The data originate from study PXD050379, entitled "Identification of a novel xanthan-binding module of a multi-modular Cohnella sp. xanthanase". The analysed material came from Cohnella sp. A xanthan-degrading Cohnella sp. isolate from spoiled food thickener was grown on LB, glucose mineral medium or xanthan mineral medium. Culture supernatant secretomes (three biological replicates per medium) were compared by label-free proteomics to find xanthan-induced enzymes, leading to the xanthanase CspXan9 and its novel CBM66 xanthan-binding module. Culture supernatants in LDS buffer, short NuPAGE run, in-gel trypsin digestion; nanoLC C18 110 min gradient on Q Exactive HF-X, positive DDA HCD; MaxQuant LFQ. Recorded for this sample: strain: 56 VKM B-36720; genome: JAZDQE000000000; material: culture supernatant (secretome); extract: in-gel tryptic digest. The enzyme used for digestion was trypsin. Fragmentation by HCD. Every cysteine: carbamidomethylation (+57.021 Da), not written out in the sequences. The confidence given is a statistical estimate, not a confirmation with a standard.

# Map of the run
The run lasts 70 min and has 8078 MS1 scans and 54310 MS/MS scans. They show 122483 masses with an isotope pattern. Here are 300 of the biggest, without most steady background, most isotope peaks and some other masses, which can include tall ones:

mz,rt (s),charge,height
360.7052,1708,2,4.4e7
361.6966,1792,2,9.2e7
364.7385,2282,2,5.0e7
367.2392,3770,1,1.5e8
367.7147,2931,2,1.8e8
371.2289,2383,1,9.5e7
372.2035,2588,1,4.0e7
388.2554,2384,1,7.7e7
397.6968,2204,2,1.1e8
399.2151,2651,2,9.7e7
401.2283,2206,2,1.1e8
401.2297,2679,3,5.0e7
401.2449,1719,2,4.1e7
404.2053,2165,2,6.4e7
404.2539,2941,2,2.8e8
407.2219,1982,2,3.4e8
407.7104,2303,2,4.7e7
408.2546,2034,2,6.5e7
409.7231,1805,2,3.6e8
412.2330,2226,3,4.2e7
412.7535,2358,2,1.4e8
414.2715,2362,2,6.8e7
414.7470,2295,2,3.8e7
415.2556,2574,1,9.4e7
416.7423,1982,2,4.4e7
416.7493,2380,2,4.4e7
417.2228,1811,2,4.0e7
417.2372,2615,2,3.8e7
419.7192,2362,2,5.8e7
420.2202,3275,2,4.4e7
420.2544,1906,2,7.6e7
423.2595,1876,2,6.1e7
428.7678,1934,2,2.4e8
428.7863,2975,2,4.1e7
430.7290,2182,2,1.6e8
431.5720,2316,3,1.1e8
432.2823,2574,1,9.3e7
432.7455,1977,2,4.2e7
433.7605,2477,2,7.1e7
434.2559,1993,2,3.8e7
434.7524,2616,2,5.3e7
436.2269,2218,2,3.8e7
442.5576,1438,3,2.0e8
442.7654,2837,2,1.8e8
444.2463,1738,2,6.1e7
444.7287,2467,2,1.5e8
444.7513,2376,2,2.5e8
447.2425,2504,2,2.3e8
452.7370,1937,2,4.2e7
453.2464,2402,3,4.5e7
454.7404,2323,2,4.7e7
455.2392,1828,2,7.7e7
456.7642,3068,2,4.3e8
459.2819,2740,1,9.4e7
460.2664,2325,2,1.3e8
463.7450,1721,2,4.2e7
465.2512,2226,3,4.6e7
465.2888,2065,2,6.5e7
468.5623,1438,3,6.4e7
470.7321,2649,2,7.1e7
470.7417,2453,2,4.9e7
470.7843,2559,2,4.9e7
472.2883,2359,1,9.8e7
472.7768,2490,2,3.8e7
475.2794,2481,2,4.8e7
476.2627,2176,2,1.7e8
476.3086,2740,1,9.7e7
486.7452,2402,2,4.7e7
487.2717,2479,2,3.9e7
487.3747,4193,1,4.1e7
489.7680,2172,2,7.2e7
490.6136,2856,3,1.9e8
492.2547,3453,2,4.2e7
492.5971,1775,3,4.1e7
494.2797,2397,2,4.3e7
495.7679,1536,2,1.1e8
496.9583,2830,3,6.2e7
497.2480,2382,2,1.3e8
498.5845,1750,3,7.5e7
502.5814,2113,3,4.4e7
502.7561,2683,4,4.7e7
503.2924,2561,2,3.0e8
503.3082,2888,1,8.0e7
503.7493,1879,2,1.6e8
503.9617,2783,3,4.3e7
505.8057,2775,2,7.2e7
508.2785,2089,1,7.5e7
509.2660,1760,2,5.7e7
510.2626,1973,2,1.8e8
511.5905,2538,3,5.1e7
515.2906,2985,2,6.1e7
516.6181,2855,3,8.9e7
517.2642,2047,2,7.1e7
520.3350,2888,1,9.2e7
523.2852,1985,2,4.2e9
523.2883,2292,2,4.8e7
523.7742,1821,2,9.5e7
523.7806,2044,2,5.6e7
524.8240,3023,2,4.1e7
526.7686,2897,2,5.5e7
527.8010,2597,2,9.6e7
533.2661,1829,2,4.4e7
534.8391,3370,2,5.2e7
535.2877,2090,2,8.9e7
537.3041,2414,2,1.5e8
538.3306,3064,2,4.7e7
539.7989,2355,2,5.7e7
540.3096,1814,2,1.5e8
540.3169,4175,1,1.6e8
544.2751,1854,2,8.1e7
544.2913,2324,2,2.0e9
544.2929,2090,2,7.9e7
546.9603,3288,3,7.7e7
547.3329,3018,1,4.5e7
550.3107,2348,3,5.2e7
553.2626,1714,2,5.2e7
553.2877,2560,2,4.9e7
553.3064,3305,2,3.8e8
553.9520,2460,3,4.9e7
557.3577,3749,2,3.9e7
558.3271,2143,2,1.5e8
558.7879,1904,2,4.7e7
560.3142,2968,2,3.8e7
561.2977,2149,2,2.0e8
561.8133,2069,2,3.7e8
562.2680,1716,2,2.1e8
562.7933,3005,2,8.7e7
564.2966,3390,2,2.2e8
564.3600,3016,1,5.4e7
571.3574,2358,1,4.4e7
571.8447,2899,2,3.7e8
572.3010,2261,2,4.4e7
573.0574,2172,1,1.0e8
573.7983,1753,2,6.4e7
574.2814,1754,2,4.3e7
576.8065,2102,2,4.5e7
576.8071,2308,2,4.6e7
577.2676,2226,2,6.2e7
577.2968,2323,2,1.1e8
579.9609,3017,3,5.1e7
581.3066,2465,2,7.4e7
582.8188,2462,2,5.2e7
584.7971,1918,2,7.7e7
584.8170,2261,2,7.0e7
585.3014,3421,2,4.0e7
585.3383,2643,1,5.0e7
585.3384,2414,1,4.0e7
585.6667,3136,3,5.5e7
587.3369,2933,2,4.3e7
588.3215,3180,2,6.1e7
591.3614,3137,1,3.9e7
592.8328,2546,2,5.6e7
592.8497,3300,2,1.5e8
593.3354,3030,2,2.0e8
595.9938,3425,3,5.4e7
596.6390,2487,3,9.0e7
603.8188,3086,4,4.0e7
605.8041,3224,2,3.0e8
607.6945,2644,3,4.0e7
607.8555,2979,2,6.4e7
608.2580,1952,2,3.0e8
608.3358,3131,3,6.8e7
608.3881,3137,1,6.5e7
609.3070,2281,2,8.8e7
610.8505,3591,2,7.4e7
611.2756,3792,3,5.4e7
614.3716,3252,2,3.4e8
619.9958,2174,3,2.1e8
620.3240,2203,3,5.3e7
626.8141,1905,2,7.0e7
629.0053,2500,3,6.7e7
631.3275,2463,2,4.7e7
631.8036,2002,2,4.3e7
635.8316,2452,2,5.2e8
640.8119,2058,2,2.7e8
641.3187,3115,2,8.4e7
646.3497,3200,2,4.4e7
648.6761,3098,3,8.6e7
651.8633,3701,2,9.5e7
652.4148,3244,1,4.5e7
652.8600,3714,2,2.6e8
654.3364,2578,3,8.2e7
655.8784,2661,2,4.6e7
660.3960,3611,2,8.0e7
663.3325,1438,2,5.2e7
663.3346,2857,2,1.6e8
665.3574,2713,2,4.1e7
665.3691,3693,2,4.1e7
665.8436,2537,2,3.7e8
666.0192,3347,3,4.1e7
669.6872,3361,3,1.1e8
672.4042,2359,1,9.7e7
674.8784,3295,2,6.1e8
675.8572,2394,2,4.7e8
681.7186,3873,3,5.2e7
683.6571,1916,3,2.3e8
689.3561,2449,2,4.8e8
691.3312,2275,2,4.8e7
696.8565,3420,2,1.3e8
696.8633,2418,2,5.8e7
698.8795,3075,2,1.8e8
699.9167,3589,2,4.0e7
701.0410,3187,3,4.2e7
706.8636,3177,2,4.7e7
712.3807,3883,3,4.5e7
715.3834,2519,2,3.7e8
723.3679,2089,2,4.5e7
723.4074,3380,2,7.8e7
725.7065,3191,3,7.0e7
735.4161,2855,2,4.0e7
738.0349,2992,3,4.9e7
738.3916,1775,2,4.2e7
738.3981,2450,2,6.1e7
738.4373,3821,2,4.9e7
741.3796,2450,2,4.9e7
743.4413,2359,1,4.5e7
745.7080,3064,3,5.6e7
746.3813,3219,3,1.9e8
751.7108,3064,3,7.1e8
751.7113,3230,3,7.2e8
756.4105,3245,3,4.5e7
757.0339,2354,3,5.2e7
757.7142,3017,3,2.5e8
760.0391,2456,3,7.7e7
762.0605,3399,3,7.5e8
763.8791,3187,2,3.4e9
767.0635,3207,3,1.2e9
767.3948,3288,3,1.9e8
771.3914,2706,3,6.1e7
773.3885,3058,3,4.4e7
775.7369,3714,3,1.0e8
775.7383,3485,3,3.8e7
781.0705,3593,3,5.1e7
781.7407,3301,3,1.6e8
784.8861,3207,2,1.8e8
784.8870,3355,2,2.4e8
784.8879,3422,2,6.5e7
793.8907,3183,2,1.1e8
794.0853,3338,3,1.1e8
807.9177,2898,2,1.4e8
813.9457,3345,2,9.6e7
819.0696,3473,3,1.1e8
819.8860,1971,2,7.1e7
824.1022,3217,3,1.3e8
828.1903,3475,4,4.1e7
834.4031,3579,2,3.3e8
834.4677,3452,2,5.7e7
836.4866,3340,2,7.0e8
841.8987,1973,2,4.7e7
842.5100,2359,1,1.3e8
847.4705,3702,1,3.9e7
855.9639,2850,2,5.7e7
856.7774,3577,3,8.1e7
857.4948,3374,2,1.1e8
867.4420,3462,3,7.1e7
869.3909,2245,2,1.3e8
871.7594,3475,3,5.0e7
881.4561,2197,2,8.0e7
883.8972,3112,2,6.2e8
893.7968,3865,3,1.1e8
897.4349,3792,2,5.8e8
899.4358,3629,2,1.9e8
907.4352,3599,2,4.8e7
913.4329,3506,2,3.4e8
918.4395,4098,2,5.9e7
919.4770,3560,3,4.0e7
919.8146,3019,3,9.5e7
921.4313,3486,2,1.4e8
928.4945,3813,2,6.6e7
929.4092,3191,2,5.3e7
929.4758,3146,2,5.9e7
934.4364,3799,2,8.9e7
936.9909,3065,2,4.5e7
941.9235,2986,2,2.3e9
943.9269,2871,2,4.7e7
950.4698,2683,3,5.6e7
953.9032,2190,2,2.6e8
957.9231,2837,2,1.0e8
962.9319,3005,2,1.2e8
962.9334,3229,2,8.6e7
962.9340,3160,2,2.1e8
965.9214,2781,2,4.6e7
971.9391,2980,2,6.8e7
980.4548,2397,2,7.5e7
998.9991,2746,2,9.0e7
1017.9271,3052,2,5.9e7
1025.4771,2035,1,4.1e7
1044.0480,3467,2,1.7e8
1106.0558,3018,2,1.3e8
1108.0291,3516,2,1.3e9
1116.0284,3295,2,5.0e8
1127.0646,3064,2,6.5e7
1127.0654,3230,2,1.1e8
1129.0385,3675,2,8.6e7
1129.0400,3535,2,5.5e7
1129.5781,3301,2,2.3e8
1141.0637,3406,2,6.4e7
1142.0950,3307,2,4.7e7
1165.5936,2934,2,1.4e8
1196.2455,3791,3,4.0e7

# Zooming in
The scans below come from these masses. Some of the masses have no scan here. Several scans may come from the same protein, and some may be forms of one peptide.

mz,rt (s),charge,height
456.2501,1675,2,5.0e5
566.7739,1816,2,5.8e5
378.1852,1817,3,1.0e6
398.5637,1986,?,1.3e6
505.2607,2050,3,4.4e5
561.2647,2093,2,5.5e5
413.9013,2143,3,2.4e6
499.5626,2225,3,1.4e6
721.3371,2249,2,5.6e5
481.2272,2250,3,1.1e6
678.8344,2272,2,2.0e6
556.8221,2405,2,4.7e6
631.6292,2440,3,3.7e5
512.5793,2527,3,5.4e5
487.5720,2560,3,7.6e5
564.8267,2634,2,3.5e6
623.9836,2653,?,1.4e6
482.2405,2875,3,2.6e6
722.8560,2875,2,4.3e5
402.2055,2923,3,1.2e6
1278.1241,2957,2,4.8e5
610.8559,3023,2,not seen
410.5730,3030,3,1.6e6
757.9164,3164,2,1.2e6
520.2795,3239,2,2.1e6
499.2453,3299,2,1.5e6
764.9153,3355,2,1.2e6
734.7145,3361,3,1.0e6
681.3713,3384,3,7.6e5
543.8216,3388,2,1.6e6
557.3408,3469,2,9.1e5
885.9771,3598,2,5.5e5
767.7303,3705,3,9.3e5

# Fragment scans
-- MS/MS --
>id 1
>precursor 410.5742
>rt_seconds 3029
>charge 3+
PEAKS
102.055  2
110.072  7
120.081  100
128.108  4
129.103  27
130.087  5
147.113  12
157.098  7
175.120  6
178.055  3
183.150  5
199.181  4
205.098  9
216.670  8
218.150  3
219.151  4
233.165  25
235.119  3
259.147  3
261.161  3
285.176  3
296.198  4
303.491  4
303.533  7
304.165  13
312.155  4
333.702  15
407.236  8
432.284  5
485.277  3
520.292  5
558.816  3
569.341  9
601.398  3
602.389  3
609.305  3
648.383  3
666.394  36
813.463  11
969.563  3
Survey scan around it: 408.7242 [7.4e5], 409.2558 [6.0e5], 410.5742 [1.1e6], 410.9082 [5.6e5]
Rank 1: LFGVFPHTIAK
Confidence: very high
From: Homoserine O-acetyltransferase (metA, A0ABT6TCU5, Cohnella hashimotonis)
Peak identities: 147.113 -> y1; 218.150 -> y2; 432.284 -> y4; 569.341 -> y5; 285.176 -> y5^2+; 666.394 -> y6; 333.702 -> y6^2+; 813.463 -> y7; 407.236 -> y7^2+; 969.563 -> y9; 485.277 -> y9^2+; 558.816 -> y10^2+; 261.161 -> b2; 129.103 -> y1-18; 130.087 -> y1-17; 648.383 -> y6-18; 233.165 -> a2; 157.098 -> GV internal; 205.098 -> FG internal; 235.119 -> PH internal; 304.165 -> FGV internal; 520.292 -> PHTIA internal; 110.072 -> imm H; 120.081 -> imm F

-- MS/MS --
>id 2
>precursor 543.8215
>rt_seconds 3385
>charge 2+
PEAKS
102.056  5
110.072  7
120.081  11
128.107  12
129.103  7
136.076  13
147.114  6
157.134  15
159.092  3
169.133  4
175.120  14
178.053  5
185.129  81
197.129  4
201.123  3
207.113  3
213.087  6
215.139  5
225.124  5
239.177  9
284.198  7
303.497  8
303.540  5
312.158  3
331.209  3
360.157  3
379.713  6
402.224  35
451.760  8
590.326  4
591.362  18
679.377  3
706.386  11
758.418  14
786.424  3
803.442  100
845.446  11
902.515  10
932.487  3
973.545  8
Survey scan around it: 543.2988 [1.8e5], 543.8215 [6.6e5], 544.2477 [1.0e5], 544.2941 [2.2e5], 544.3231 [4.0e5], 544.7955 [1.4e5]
Rank 1: IAVPDFIGVR
Confidence: very high
From: Cell division protein FtsA (ftsA, A0ABT6TKV4, Cohnella hashimotonis)
Peak identities: 175.120 -> y1; 331.209 -> y3; 591.362 -> y5; 706.386 -> y6; 803.442 -> y7; 402.224 -> y7^2+; 902.515 -> y8; 451.760 -> y8^2+; 973.545 -> y9; 185.129 -> b2; 284.198 -> b3; 786.424 -> y7-17; 157.134 -> a2; 169.133 -> VP-28 internal; 197.129 -> VP internal; 213.087 -> PD internal; 312.158 -> VPD internal; 360.157 -> PDF internal; 120.081 -> imm F

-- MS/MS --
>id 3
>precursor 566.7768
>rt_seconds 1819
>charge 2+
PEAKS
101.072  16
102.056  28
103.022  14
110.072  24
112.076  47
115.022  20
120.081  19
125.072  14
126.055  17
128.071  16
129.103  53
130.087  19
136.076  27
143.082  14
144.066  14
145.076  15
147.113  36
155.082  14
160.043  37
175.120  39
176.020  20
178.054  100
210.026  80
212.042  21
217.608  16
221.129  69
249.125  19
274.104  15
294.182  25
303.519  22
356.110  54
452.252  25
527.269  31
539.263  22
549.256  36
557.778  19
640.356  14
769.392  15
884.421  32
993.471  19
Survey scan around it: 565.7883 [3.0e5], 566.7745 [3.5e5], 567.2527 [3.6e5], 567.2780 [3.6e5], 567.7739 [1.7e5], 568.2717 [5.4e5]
Rank 1: TFDEISHQR
Confidence: very high
From: Homoserine O-acetyltransferase (metA, A0ABT6TCU5, Cohnella hashimotonis)
Peak identities: 175.120 -> y1; 527.269 -> y4; 640.356 -> y5; 769.392 -> y6; 884.421 -> y7; 249.125 -> b2; 221.129 -> a2; 557.778 -> precursor-18^2+; 101.072 -> imm Q; 102.056 -> imm E; 110.072 -> imm H; 120.081 -> imm F

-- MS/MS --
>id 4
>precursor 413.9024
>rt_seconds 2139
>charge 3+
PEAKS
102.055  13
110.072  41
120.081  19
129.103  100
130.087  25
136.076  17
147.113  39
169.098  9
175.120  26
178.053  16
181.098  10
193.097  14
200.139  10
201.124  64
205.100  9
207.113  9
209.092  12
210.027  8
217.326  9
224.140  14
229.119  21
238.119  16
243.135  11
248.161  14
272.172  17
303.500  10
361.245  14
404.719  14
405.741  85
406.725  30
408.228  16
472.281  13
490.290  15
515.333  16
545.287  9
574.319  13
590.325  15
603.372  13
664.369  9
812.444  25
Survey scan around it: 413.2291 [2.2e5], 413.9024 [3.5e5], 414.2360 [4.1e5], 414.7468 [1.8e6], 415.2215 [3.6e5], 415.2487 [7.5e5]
Rank 1: DLAKPAVHFGGK
Confidence: high
From: Glucose-1-phosphate adenylyltransferase (glgC, A0ABT6TEQ3, Cohnella hashimotonis)
Peak identities: 147.113 -> y1; 408.228 -> y4; 545.287 -> y5; 812.444 -> y8; 406.725 -> y8^2+; 229.119 -> b2; 129.103 -> y1-18; 130.087 -> y1-17; 201.124 -> a2; 110.072 -> imm H; 120.081 -> imm F

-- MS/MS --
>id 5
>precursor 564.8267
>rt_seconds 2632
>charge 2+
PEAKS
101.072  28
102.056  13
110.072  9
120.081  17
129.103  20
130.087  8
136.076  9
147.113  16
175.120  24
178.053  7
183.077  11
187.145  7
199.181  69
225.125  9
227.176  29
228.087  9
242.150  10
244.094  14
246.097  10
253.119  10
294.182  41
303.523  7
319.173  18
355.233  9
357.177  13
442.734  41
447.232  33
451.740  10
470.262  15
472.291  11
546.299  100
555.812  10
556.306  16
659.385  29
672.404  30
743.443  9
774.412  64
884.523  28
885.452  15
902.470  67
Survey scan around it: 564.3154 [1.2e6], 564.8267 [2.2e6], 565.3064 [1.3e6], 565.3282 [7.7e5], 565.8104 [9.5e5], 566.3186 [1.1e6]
Rank 1: LLQDIVQSGR
Confidence: very high
From: a variant or close relative of Gfo/Idh/MocA family oxidoreductase (KB449_20855, A0ABT6TKQ2, Cohnella hashimotonis)
Peak identities: 175.120 -> y1; 319.173 -> y3; 447.232 -> y4; 546.299 -> y5; 659.385 -> y6; 774.412 -> y7; 902.470 -> y8; 451.740 -> y8^2+; 227.176 -> b2; 355.233 -> b3; 470.262 -> b4; 885.452 -> y8-17; 442.734 -> y8-18^2+; 199.181 -> a2; 556.306 -> precursor-17^2+; 242.150 -> LQ internal; 244.094 -> QD internal; 357.177 -> LQD internal; 101.072 -> imm Q

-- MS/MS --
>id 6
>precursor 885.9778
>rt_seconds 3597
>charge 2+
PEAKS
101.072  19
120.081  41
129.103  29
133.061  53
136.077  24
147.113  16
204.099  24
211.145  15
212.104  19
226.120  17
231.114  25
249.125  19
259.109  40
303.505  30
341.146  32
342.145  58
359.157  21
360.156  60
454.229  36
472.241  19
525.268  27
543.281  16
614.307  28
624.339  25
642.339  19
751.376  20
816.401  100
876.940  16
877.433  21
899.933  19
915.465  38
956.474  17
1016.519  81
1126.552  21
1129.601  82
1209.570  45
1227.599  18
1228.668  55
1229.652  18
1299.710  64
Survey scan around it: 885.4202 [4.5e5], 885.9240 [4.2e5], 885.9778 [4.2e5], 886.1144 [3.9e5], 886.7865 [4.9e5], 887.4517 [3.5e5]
Rank 1: ADATIAVITVPWAEASR
Confidence: high
From: Glucose-1-phosphate adenylyltransferase (glgC, A0ABT6TEQ3, Cohnella hashimotonis)
Peak identities: 816.401 -> y7; 915.465 -> y8; 1016.519 -> y9; 1129.601 -> y10; 1228.668 -> y11; 1299.710 -> y12; 359.157 -> b4; 472.241 -> b5; 543.281 -> b6; 642.339 -> b7; 341.146 -> b4-18; 454.229 -> b5-18; 525.268 -> b6-18; 624.339 -> b7-18

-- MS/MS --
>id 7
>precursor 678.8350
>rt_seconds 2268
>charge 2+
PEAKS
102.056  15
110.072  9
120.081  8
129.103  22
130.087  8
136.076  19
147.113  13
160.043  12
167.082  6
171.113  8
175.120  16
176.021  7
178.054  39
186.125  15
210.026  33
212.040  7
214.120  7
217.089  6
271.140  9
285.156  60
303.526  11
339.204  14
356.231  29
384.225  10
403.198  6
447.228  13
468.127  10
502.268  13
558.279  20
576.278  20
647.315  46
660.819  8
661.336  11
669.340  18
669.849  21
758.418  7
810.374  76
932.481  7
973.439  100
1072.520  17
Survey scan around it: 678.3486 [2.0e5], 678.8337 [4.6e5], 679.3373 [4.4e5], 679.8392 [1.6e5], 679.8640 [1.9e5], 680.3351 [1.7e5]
Rank 1: LGNVYYAETGGGR
Confidence: very high
From: Gfo/Idh/MocA family oxidoreductase (KB449_20855, A0ABT6TKQ2, Cohnella hashimotonis)
Peak identities: 175.120 -> y1; 447.228 -> y5; 576.278 -> y6; 647.315 -> y7; 810.374 -> y8; 973.439 -> y9; 1072.520 -> y10; 171.113 -> b2; 285.156 -> b3; 384.225 -> b4; 356.231 -> a4; 186.125 -> NV-28 internal; 214.120 -> NV internal; 271.140 -> GNV internal; 102.056 -> imm E; 136.076 -> imm Y

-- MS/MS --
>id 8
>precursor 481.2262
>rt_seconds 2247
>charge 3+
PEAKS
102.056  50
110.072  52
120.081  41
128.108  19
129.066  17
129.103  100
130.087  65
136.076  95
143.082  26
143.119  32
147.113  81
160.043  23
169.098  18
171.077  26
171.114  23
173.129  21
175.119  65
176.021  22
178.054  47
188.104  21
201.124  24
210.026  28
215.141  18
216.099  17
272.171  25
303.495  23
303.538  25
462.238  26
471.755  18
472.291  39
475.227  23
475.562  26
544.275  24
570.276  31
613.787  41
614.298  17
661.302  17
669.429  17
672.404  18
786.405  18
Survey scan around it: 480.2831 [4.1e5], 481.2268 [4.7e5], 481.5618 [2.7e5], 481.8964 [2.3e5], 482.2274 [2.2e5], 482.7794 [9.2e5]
Rank 1: NTSSEHLESFYK
Confidence: very high
From: Homoserine O-acetyltransferase (metA, A0ABT6TCU5, Cohnella hashimotonis)
Peak identities: 147.113 -> y1; 544.275 -> y4; 786.405 -> y6; 462.238 -> y7^2+; 570.276 -> y9^2+; 613.787 -> y10^2+; 216.099 -> b2; 129.103 -> y1-18; 130.087 -> y1-17; 188.104 -> a2; 475.227 -> precursor-18^3+; 102.056 -> imm E; 110.072 -> imm H; 120.081 -> imm F; 136.076 -> imm Y; 475.562 -> precursor-18^3+ iso1

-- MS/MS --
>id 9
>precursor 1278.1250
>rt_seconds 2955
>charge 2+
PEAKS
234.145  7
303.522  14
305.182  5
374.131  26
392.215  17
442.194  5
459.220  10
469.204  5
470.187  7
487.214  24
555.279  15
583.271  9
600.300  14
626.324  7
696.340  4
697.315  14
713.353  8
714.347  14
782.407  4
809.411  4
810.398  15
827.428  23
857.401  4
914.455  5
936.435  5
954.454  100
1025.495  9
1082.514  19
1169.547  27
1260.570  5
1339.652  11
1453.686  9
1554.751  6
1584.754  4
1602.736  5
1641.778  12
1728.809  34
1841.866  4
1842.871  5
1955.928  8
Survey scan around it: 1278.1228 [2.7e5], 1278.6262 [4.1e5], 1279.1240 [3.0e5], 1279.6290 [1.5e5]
Rank 1: unassigned

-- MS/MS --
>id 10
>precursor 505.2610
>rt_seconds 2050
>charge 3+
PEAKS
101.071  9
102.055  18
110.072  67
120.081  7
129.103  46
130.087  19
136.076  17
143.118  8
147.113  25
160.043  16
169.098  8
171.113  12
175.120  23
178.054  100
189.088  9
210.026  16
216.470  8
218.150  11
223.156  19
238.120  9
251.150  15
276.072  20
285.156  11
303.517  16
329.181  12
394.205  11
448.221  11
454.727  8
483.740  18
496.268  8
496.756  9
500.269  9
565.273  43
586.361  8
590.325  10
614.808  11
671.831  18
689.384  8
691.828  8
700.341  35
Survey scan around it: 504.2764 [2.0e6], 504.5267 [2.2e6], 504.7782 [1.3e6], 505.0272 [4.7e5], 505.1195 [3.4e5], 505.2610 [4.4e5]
Rank 1: LGNVYYAETGGGRR as its M+1 isotope
Confidence: high
From: Gfo/Idh/MocA family oxidoreductase (KB449_20855, A0ABT6TKQ2, Cohnella hashimotonis)
Peak identities: 175.120 -> y1; 483.740 -> y9^2+; 565.273 -> y10^2+; 614.808 -> y11^2+; 671.831 -> y12^2+; 448.221 -> y12^3+; 700.341 -> y13^2+; 171.113 -> b2; 285.156 -> b3; 691.828 -> y13-17^2+; 143.118 -> a2; 102.055 -> imm E; 136.076 -> imm Y

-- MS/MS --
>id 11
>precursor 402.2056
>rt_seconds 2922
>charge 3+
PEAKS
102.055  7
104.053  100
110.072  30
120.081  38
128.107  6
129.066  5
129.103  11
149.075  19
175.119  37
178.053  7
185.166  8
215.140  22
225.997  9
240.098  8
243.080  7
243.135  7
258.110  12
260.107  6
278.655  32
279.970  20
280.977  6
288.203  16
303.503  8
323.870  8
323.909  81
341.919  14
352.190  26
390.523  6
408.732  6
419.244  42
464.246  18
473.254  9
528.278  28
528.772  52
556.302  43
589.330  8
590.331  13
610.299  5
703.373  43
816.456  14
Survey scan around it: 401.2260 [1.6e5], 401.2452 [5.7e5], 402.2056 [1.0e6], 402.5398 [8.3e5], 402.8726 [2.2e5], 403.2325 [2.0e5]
Rank 1: MQEIFHMIR
Confidence: very high
From: Cell division protein FtsA (ftsA, A0ABT6TKV4, Cohnella hashimotonis)
Peak identities: 175.119 -> y1; 288.203 -> y2; 419.244 -> y3; 556.302 -> y4; 278.655 -> y4^2+; 703.373 -> y5; 352.190 -> y5^2+; 816.456 -> y6; 408.732 -> y6^2+; 473.254 -> y7^2+; 260.107 -> b2; 464.246 -> y7-18^2+; 528.278 -> y8-18^2+; 528.772 -> y8-17^2+; 243.080 -> b2-17; 215.140 -> EI-28 internal; 240.098 -> QE-18 internal; 243.135 -> EI internal; 258.110 -> QE internal; 102.055 -> imm E; 104.053 -> imm M; 110.072 -> imm H; 120.081 -> imm F

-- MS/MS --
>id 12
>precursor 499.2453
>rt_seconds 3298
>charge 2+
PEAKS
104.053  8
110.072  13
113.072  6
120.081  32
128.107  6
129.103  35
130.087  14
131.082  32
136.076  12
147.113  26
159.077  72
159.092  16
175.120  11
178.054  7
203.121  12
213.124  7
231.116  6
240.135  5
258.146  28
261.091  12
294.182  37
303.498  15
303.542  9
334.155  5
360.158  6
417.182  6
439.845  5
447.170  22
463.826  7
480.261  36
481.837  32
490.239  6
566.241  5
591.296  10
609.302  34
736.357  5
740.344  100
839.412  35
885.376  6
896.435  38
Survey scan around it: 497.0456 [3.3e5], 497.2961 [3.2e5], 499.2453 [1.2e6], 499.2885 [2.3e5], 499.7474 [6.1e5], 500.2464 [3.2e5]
Rank 1: TGVMEWFK
Confidence: very high
From: Cell division protein FtsA (ftsA, A0ABT6TKV4, Cohnella hashimotonis)
Peak identities: 147.113 -> y1; 294.182 -> y2; 480.261 -> y3; 609.302 -> y4; 740.344 -> y5; 839.412 -> y6; 896.435 -> y7; 159.077 -> b2; 258.146 -> b3; 129.103 -> y1-18; 130.087 -> y1-17; 591.296 -> y4-18; 240.135 -> b3-18; 131.082 -> a2; 490.239 -> precursor-18^2+; 203.121 -> VM-28 internal; 231.116 -> VM internal; 261.091 -> ME internal; 334.155 -> WF internal; 360.158 -> VME internal; 417.182 -> GVME internal; 447.170 -> MEW internal; 104.053 -> imm M; 120.081 -> imm F; 159.092 -> imm W

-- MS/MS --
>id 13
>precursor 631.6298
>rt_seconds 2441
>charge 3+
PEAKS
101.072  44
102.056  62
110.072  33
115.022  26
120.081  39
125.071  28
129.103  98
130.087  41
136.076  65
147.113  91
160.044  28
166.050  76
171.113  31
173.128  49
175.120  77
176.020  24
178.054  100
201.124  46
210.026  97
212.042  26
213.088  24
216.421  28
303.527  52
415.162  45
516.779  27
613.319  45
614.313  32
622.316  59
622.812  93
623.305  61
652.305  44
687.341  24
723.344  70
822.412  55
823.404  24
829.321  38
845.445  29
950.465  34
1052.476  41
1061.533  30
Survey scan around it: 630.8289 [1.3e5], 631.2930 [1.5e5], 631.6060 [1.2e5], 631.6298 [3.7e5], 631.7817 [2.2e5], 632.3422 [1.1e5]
Rank 1: GTHSPSM(ox)DIQVASNFER as its M+1 isotope
Confidence: moderate
Alternatives: GTH(ox)SPSMDIQVASNFER as its M+1 isotope - very low
Positional isomers that this scan does not fully resolve.
From: Threonine synthase (thrC, A0ABT6TRQ8, Cohnella hashimotonis)
Peak identities for the leading candidate: 175.120 -> y1; 652.305 -> y5; 723.344 -> y6; 822.412 -> y7; 950.465 -> y8; 829.321 -> b8; 415.162 -> b8^2+; 101.072 -> imm Q; 102.056 -> imm E; 110.072 -> imm H; 120.081 -> imm F

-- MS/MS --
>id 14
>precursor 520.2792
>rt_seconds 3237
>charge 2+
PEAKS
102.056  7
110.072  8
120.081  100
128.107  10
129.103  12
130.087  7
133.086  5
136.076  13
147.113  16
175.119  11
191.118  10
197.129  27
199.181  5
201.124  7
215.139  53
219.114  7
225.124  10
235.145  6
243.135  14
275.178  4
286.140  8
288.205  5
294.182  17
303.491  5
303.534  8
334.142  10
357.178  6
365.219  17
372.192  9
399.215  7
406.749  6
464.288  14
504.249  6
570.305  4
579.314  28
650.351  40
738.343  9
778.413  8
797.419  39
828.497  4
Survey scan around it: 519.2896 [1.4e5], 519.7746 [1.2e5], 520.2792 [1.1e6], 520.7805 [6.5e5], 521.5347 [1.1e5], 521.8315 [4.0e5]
Rank 1: ELFADVAFK
Confidence: very high
From: Threonine synthase (thrC, A0ABT6TRQ8, Cohnella hashimotonis)
Peak identities: 147.113 -> y1; 294.182 -> y2; 365.219 -> y3; 464.288 -> y4; 579.314 -> y5; 650.351 -> y6; 797.419 -> y7; 399.215 -> y7^2+; 243.135 -> b2; 129.103 -> y1-18; 130.087 -> y1-17; 225.124 -> b2-18; 372.192 -> b3-18; 102.056 -> a1; 215.139 -> a2; 191.118 -> FA-28 internal; 219.114 -> FA internal; 286.140 -> ADV internal; 334.142 -> FAD internal; 357.178 -> ADVA internal; 120.081 -> imm F

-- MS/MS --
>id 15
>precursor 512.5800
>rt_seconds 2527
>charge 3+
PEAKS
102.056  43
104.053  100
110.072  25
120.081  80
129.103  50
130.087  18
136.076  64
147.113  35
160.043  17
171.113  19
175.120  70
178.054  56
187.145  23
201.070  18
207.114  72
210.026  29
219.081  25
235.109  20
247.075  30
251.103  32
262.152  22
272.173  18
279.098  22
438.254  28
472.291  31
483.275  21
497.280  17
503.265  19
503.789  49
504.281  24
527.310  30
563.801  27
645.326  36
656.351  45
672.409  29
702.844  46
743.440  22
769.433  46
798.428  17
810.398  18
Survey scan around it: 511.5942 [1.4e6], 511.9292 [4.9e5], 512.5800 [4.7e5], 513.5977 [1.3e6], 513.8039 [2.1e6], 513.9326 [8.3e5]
Rank 1: MDYDELLESHKR
Confidence: very high
From: Glucose-1-phosphate adenylyltransferase (glgC, A0ABT6TEQ3, Cohnella hashimotonis)
Peak identities: 175.120 -> y1; 527.310 -> y4; 656.351 -> y5; 769.433 -> y6; 563.801 -> y9^2+; 645.326 -> y10^2+; 702.844 -> y11^2+; 247.075 -> b2; 497.280 -> y8-18^2+; 219.081 -> a2; 251.103 -> DY-28 internal; 279.098 -> DY internal; 102.056 -> imm E; 104.053 -> imm M; 110.072 -> imm H; 136.076 -> imm Y

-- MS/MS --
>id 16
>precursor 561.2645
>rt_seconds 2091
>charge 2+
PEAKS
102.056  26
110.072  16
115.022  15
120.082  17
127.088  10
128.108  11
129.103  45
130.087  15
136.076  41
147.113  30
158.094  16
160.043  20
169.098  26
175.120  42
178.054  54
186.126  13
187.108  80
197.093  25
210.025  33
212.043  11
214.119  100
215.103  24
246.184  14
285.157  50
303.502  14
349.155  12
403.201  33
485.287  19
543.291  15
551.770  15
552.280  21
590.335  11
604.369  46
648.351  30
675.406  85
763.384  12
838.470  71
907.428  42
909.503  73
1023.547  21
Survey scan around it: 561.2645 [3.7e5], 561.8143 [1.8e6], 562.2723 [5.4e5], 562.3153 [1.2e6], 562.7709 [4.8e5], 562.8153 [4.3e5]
Rank 1: no reliable match

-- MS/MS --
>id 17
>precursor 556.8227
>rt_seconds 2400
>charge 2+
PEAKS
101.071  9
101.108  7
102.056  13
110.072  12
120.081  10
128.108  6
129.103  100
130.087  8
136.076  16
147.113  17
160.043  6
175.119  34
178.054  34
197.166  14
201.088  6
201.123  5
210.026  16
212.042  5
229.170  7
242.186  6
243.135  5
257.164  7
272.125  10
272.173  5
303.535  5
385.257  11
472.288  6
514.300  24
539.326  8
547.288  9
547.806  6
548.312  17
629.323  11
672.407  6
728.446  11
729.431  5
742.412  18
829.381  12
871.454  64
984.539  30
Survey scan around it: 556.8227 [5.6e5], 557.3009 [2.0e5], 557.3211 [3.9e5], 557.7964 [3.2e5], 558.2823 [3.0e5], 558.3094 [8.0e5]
Rank 1: KIELDEPIR
Confidence: very high
From: Large ribosomal subunit protein bL9 (rplI, A0ABT6TRN1, Cohnella hashimotonis)
Peak identities: 175.119 -> y1; 385.257 -> y3; 514.300 -> y4; 629.323 -> y5; 742.412 -> y6; 871.454 -> y7; 984.539 -> y8; 242.186 -> b2; 101.108 -> a1; 548.312 -> precursor-17^2+; 102.056 -> imm E

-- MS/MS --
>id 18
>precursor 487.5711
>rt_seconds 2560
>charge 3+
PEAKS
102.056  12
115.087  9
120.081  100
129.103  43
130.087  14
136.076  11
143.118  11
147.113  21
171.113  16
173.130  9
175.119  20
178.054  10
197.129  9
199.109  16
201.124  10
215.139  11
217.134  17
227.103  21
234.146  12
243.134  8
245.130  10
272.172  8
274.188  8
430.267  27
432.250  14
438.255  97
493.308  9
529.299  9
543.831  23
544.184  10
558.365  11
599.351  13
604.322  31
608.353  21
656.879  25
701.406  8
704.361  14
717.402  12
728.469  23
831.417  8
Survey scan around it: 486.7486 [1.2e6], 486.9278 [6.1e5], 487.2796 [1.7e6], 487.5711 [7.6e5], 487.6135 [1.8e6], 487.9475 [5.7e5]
Rank 1: SHDGM(ox)LSIGFQPR
Confidence: high
From: Gfo/Idh/MocA family oxidoreductase (KB449_20855, A0ABT6TKQ2, Cohnella hashimotonis)
Peak identities: 175.119 -> y1; 272.172 -> y2; 604.322 -> y5; 717.402 -> y6; 544.184 -> b5; 120.081 -> imm F

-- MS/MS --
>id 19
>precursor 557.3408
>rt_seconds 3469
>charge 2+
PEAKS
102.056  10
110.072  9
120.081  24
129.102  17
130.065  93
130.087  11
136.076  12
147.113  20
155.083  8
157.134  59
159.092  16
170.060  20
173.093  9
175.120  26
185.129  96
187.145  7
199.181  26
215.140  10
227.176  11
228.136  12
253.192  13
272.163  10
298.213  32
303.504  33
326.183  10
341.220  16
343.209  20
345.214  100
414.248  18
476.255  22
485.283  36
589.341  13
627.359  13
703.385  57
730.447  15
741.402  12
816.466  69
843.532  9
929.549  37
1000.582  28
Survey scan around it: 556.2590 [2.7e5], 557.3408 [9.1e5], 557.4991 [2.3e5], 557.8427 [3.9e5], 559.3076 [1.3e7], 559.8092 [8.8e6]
Rank 1: IAILNLMPTK
Confidence: very high
From: Homoserine O-acetyltransferase (metA, A0ABT6TCU5, Cohnella hashimotonis)
Peak identities: 147.113 -> y1; 345.214 -> y3; 476.255 -> y4; 589.341 -> y5; 703.385 -> y6; 816.466 -> y7; 929.549 -> y8; 1000.582 -> y9; 185.129 -> b2; 298.213 -> b3; 129.102 -> y1-18; 130.087 -> y1-17; 157.134 -> a2; 199.181 -> IL-28 internal; 227.176 -> IL internal; 228.136 -> LN internal; 341.220 -> ILN internal

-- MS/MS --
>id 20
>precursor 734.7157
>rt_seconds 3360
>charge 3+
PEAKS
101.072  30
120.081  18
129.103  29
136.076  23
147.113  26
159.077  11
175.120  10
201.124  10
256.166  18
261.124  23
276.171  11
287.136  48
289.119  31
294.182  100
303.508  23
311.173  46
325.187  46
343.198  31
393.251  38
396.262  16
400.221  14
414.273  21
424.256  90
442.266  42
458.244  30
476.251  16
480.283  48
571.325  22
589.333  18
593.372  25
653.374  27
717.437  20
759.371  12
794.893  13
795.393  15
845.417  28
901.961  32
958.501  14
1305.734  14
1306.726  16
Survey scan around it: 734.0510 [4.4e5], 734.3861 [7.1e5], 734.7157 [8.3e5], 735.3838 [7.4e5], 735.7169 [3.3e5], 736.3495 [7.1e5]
Rank 1: TGQILTAALQSFTHGTNDAQK
Confidence: high
From: Inorganic phosphate transporter (KB449_24395, A0ABT6TPG2, Cohnella hashimotonis)
Peak identities: 147.113 -> y1; 759.371 -> y14^2+; 794.893 -> y15^2+; 845.417 -> y16^2+; 901.961 -> y17^2+; 958.501 -> y18^2+; 159.077 -> b2; 287.136 -> b3; 400.221 -> b4; 129.103 -> y1-18; 101.072 -> imm Q; 120.081 -> imm F; 795.393 -> y15^2+ iso1

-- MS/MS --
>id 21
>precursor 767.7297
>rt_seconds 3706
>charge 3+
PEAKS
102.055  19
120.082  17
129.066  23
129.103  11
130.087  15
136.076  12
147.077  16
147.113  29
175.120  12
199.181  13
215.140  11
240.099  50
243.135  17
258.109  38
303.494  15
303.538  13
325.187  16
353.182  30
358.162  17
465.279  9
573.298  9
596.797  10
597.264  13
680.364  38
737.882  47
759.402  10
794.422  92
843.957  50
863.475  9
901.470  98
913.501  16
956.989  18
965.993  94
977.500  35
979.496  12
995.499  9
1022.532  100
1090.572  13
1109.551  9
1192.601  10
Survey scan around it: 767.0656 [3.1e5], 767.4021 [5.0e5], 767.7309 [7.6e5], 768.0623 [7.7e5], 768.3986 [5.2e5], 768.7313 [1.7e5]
Rank 1: EQLEDVLDTLTEREENVLR
Confidence: very high
From: RNA polymerase sigma factor SigA (rpoD, A0ABT6TIR4, Cohnella hashimotonis)
Peak identities: 175.120 -> y1; 759.402 -> y6; 573.298 -> y9^2+; 680.364 -> y11^2+; 737.882 -> y12^2+; 794.422 -> y13^2+; 843.957 -> y14^2+; 901.470 -> y15^2+; 965.993 -> y16^2+; 1022.532 -> y17^2+; 258.109 -> b2; 956.989 -> y16-18^2+; 240.099 -> b2-18; 353.182 -> b3-18; 102.055 -> a1; 215.140 -> TL internal; 243.135 -> LE internal; 358.162 -> LED internal

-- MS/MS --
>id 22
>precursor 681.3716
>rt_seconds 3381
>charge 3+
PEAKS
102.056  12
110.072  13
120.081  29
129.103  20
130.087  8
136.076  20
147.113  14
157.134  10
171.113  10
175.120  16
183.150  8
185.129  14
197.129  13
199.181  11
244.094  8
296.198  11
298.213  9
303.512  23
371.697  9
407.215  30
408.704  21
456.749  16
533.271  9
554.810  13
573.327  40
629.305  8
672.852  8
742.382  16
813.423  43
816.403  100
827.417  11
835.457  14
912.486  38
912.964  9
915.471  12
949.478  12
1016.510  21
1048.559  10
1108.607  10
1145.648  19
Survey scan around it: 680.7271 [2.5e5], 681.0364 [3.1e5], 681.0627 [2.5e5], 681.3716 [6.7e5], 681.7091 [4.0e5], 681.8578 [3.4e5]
Rank 1: NRADATIAVITVPWAEASR as its M+1 isotope
Confidence: very high
From: Glucose-1-phosphate adenylyltransferase (glgC, A0ABT6TEQ3, Cohnella hashimotonis)
Peak identities: 175.120 -> y1; 533.271 -> y5; 816.403 -> y7; 408.704 -> y7^2+; 915.471 -> y8; 1016.510 -> y9; 629.305 -> b6; 742.382 -> b7; 371.697 -> b7^2+; 813.423 -> b8; 407.215 -> b8^2+; 912.486 -> b9; 456.749 -> b9^2+; 1108.607 -> b11-18; 554.810 -> b11-18^2+; 157.134 -> IA-28 internal; 171.113 -> AV internal; 185.129 -> IA internal; 197.129 -> VP internal; 102.056 -> imm E

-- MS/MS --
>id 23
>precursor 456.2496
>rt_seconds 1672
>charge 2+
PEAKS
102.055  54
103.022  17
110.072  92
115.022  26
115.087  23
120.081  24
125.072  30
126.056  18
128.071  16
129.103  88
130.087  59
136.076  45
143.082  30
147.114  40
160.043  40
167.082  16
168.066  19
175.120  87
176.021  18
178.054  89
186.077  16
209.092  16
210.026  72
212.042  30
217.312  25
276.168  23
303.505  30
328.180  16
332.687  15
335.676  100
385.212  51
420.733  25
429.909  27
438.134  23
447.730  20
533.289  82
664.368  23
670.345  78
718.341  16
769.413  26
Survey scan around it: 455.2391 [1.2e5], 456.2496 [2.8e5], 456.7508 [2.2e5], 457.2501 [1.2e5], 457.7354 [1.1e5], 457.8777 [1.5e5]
Rank 1: AAVHNLMR
Confidence: very high
From: Cell division protein FtsA (ftsA, A0ABT6TKV4, Cohnella hashimotonis)
Peak identities: 175.120 -> y1; 533.289 -> y4; 670.345 -> y5; 335.676 -> y5^2+; 769.413 -> y6; 385.212 -> y6^2+; 420.733 -> y7^2+; 143.082 -> b2; 125.072 -> b2-18; 115.087 -> a2; 447.730 -> precursor-17^2+; 110.072 -> imm H

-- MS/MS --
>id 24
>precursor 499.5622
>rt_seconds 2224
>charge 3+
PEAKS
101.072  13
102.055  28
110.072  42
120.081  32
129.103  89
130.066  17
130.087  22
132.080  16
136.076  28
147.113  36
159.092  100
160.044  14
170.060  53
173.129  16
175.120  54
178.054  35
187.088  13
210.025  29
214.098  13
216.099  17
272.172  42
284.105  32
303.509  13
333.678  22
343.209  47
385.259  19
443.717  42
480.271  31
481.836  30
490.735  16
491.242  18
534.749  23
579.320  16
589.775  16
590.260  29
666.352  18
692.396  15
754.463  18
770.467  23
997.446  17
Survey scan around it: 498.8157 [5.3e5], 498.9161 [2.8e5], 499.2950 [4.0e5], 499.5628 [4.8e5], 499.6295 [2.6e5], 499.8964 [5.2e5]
Rank 1: WNQASEDWHAPR
Confidence: very high
From: Uncharacterized protein YndB with AHSA1/START domain (DFP98_117149, A0A3D9JNN9, Cohnella phaseoli)
Peak identities: 175.120 -> y1; 272.172 -> y2; 343.209 -> y3; 480.271 -> y4; 666.352 -> y5; 333.678 -> y5^2+; 997.446 -> y8; 534.749 -> y9^2+; 589.775 -> y10-18^2+; 590.260 -> y10-17^2+; 284.105 -> b2-17; 101.072 -> imm Q; 102.055 -> imm E; 110.072 -> imm H; 159.092 -> imm W

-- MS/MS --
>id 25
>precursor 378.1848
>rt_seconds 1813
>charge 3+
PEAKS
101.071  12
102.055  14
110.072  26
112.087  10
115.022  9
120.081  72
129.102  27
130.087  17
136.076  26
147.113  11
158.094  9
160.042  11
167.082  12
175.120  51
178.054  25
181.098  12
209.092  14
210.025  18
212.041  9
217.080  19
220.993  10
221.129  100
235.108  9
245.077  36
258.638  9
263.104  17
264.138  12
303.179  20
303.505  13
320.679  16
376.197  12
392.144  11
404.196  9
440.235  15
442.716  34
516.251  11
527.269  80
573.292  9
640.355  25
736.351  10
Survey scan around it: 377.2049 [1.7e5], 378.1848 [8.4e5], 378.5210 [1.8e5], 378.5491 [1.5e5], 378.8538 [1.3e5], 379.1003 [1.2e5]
Same neutral mass as scan 3, at another charge and at about the same time. The peaks in common include that scan's y1, y4 and y5.
Rank 1: TFDEISHQR
Confidence: very high
From: Homoserine O-acetyltransferase (metA, A0ABT6TCU5, Cohnella hashimotonis)
Peak identities: 175.120 -> y1; 303.179 -> y2; 440.235 -> y3; 527.269 -> y4; 264.138 -> y4^2+; 640.355 -> y5; 320.679 -> y5^2+; 442.716 -> y7^2+; 516.251 -> y8^2+; 158.094 -> y1-17; 376.197 -> y6-18^2+; 221.129 -> a2; 217.080 -> DE-28 internal; 235.108 -> FD-28 internal; 245.077 -> DE internal; 263.104 -> FD internal; 392.144 -> FDE internal; 101.071 -> imm Q; 102.055 -> imm E; 110.072 -> imm H; 112.087 -> imm R-17; 120.081 -> imm F

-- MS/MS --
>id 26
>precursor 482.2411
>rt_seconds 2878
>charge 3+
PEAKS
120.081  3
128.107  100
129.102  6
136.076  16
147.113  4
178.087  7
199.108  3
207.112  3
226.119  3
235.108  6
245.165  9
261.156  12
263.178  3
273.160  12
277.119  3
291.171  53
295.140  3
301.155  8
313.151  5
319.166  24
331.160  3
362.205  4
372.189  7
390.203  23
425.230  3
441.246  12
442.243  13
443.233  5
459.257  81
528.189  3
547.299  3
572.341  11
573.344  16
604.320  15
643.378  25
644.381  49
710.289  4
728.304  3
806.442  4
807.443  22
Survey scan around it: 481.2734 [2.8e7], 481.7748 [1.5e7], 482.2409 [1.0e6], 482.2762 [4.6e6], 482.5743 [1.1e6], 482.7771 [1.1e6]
Rank 1: SHDGMLSIGFQPR
Confidence: high
From: Gfo/Idh/MocA family oxidoreductase (KB449_20855, A0ABT6TKQ2, Cohnella hashimotonis)
Peak identities: 547.299 -> y4; 604.320 -> y5; 528.189 -> b5; 728.304 -> b7; 710.289 -> b7-18; 120.081 -> imm F

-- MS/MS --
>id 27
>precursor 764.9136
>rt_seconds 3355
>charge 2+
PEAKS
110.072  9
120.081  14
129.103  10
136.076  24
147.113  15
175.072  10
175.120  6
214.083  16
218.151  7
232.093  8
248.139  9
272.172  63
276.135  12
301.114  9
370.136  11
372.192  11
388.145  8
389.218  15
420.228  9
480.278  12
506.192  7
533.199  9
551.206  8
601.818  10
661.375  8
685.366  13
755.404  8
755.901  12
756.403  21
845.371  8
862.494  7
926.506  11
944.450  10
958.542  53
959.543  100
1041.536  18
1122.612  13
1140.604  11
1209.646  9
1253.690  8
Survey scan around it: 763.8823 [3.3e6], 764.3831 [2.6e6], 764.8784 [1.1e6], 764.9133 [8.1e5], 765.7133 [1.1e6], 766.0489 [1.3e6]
Rank 1: QFLVDGLAGIQDPR
Confidence: very high
From: Cell division protein FtsA (ftsA, A0ABT6TKV4, Cohnella hashimotonis)
Peak identities: 175.120 -> y1; 272.172 -> y2; 685.366 -> y6; 756.403 -> y7; 926.506 -> y9; 1041.536 -> y10; 1140.604 -> y11; 1253.690 -> y12; 276.135 -> b2; 389.218 -> b3; 372.192 -> b3-17; 755.404 -> b7-18; 248.139 -> a2; 755.901 -> precursor-18^2+; 120.081 -> imm F
Likely interfering peptide: SSGSSYPSLLQCLK (2+, m/z 763.88): 147.113 -> y1; 175.072 -> b2; 232.093 -> b3; 420.228 -> y3; 661.375 -> y5; 958.542 -> y8

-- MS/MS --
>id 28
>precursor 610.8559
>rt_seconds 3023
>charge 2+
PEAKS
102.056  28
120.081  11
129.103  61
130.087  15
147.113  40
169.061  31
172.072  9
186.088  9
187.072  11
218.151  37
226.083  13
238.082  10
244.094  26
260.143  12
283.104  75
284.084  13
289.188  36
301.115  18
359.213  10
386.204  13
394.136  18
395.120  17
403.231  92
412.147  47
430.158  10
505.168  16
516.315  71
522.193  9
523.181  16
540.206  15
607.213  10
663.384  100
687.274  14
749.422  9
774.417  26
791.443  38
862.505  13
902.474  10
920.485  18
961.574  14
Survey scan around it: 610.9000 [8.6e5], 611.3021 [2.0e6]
Rank 1: MKVIFLQDVK
Confidence: high
From: Large ribosomal subunit protein bL9 (rplI, A0ABT6TRN1, Cohnella hashimotonis)
Peak identities: 147.113 -> y1; 749.422 -> y6; 862.505 -> y7; 961.574 -> y8; 260.143 -> b2; 359.213 -> b3; 129.103 -> y1-18; 130.087 -> y1-17; 120.081 -> imm F

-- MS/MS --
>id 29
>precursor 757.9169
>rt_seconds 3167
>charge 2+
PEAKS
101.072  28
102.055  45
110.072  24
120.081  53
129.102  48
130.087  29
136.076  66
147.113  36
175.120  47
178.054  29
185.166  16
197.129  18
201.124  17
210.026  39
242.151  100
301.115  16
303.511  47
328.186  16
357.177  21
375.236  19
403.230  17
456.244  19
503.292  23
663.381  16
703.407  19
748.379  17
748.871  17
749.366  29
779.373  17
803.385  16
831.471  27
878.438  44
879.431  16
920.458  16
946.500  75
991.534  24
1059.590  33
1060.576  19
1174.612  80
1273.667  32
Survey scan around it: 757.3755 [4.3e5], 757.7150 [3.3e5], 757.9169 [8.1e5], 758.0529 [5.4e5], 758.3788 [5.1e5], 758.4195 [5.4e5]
Rank 1: GAIVDIDQTVQSIR
Confidence: very high
From: Cell division protein FtsA (ftsA, A0ABT6TKV4, Cohnella hashimotonis)
Peak identities: 175.120 -> y1; 375.236 -> y3; 503.292 -> y4; 703.407 -> y6; 831.471 -> y7; 946.500 -> y8; 1059.590 -> y9; 1174.612 -> y10; 1273.667 -> y11; 242.151 -> b3; 456.244 -> b5; 101.072 -> a2; 328.186 -> IVD internal; 357.177 -> IDQ internal

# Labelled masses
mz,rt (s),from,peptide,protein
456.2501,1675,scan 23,AAVHNLMR,ftsA
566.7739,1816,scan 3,TFDEISHQR,metA
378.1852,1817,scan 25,TFDEISHQR,metA
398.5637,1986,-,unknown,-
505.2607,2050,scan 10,LGNVYYAETGGGRR as its M+1 isotope,Gfo/Idh/MocA family oxidoreductase (A0ABT6TKQ2)
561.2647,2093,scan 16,unknown,-
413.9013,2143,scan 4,DLAKPAVHFGGK,glgC
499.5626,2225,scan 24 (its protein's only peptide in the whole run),WNQASEDWHAPR,Uncharacterized protein YndB with AHSA1/START domain (A0A3D9JNN9) (rests on one peptide)
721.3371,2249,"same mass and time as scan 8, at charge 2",NTSSEHLESFYK,metA
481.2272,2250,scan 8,NTSSEHLESFYK,metA
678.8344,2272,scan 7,LGNVYYAETGGGR,Gfo/Idh/MocA family oxidoreductase (A0ABT6TKQ2)
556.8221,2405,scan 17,KIELDEPIR,rplI
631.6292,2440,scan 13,GTHSPSM(ox)DIQVASNFER as its M+1 isotope (site uncertain),thrC
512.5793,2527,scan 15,MDYDELLESHKR,glgC
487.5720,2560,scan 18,SHDGM(ox)LSIGFQPR,Gfo/Idh/MocA family oxidoreductase (A0ABT6TKQ2)
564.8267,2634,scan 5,LLQDIVQSGR,a variant or close relative of Gfo/Idh/MocA family oxidoreductase (A0ABT6TKQ2)
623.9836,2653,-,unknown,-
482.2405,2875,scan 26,SHDGMLSIGFQPR,Gfo/Idh/MocA family oxidoreductase (A0ABT6TKQ2)
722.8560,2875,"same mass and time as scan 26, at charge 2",SHDGMLSIGFQPR,Gfo/Idh/MocA family oxidoreductase (A0ABT6TKQ2)
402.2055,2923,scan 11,MQEIFHMIR,ftsA
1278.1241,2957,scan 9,unknown,-
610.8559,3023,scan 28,MKVIFLQDVK,rplI
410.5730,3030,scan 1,LFGVFPHTIAK,metA
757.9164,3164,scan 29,GAIVDIDQTVQSIR,ftsA
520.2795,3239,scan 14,ELFADVAFK,thrC
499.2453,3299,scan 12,TGVMEWFK,ftsA
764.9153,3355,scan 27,QFLVDGLAGIQDPR,ftsA
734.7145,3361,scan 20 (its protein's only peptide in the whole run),TGQILTAALQSFTHGTNDAQK,Inorganic phosphate transporter (A0ABT6TPG2) (rests on one peptide)
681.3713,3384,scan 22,NRADATIAVITVPWAEASR as its M+1 isotope,glgC
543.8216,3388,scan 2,IAVPDFIGVR,ftsA
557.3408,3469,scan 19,IAILNLMPTK,metA
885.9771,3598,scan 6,ADATIAVITVPWAEASR,glgC
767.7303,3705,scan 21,EQLEDVLDTLTEREENVLR,rpoD

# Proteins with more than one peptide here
- Scans 1, 3, 8, 19 and 25: 4 peptides of Homoserine O-acetyltransferase (metA, A0ABT6TCU5, Cohnella hashimotonis). These scans cover residues 38-47, 79-99 and 164-174 of its 305 residues.
- Scans 2, 11, 12, 23, 27 and 29: 6 peptides of Cell division protein FtsA (ftsA, A0ABT6TKV4, Cohnella hashimotonis). These scans cover residues 45-58, 132-145, 164-171, 299-307, 348-357 and 401-408 of its 415 residues.
- Scans 4, 6, 15 and 22: 4 peptides of Glucose-1-phosphate adenylyltransferase (glgC, A0ABT6TEQ3, Cohnella hashimotonis). These scans cover residues 25-36 and 133-163 of its 387 residues.
- Scans 5, 7, 10, 18 and 26: 4 peptides of Gfo/Idh/MocA family oxidoreductase (KB449_20855, A0ABT6TKQ2, Cohnella hashimotonis) or of its close relatives.
- Scans 13 and 14: 2 peptides of Threonine synthase (thrC, A0ABT6TRQ8, Cohnella hashimotonis). These scans cover residues 203-211 and 304-320 of its 462 residues.
- Scans 17 and 28: 2 peptides of Large ribosomal subunit protein bL9 (rplI, A0ABT6TRN1, Cohnella hashimotonis). These scans cover residues 1-10 and 113-121 of its 147 residues.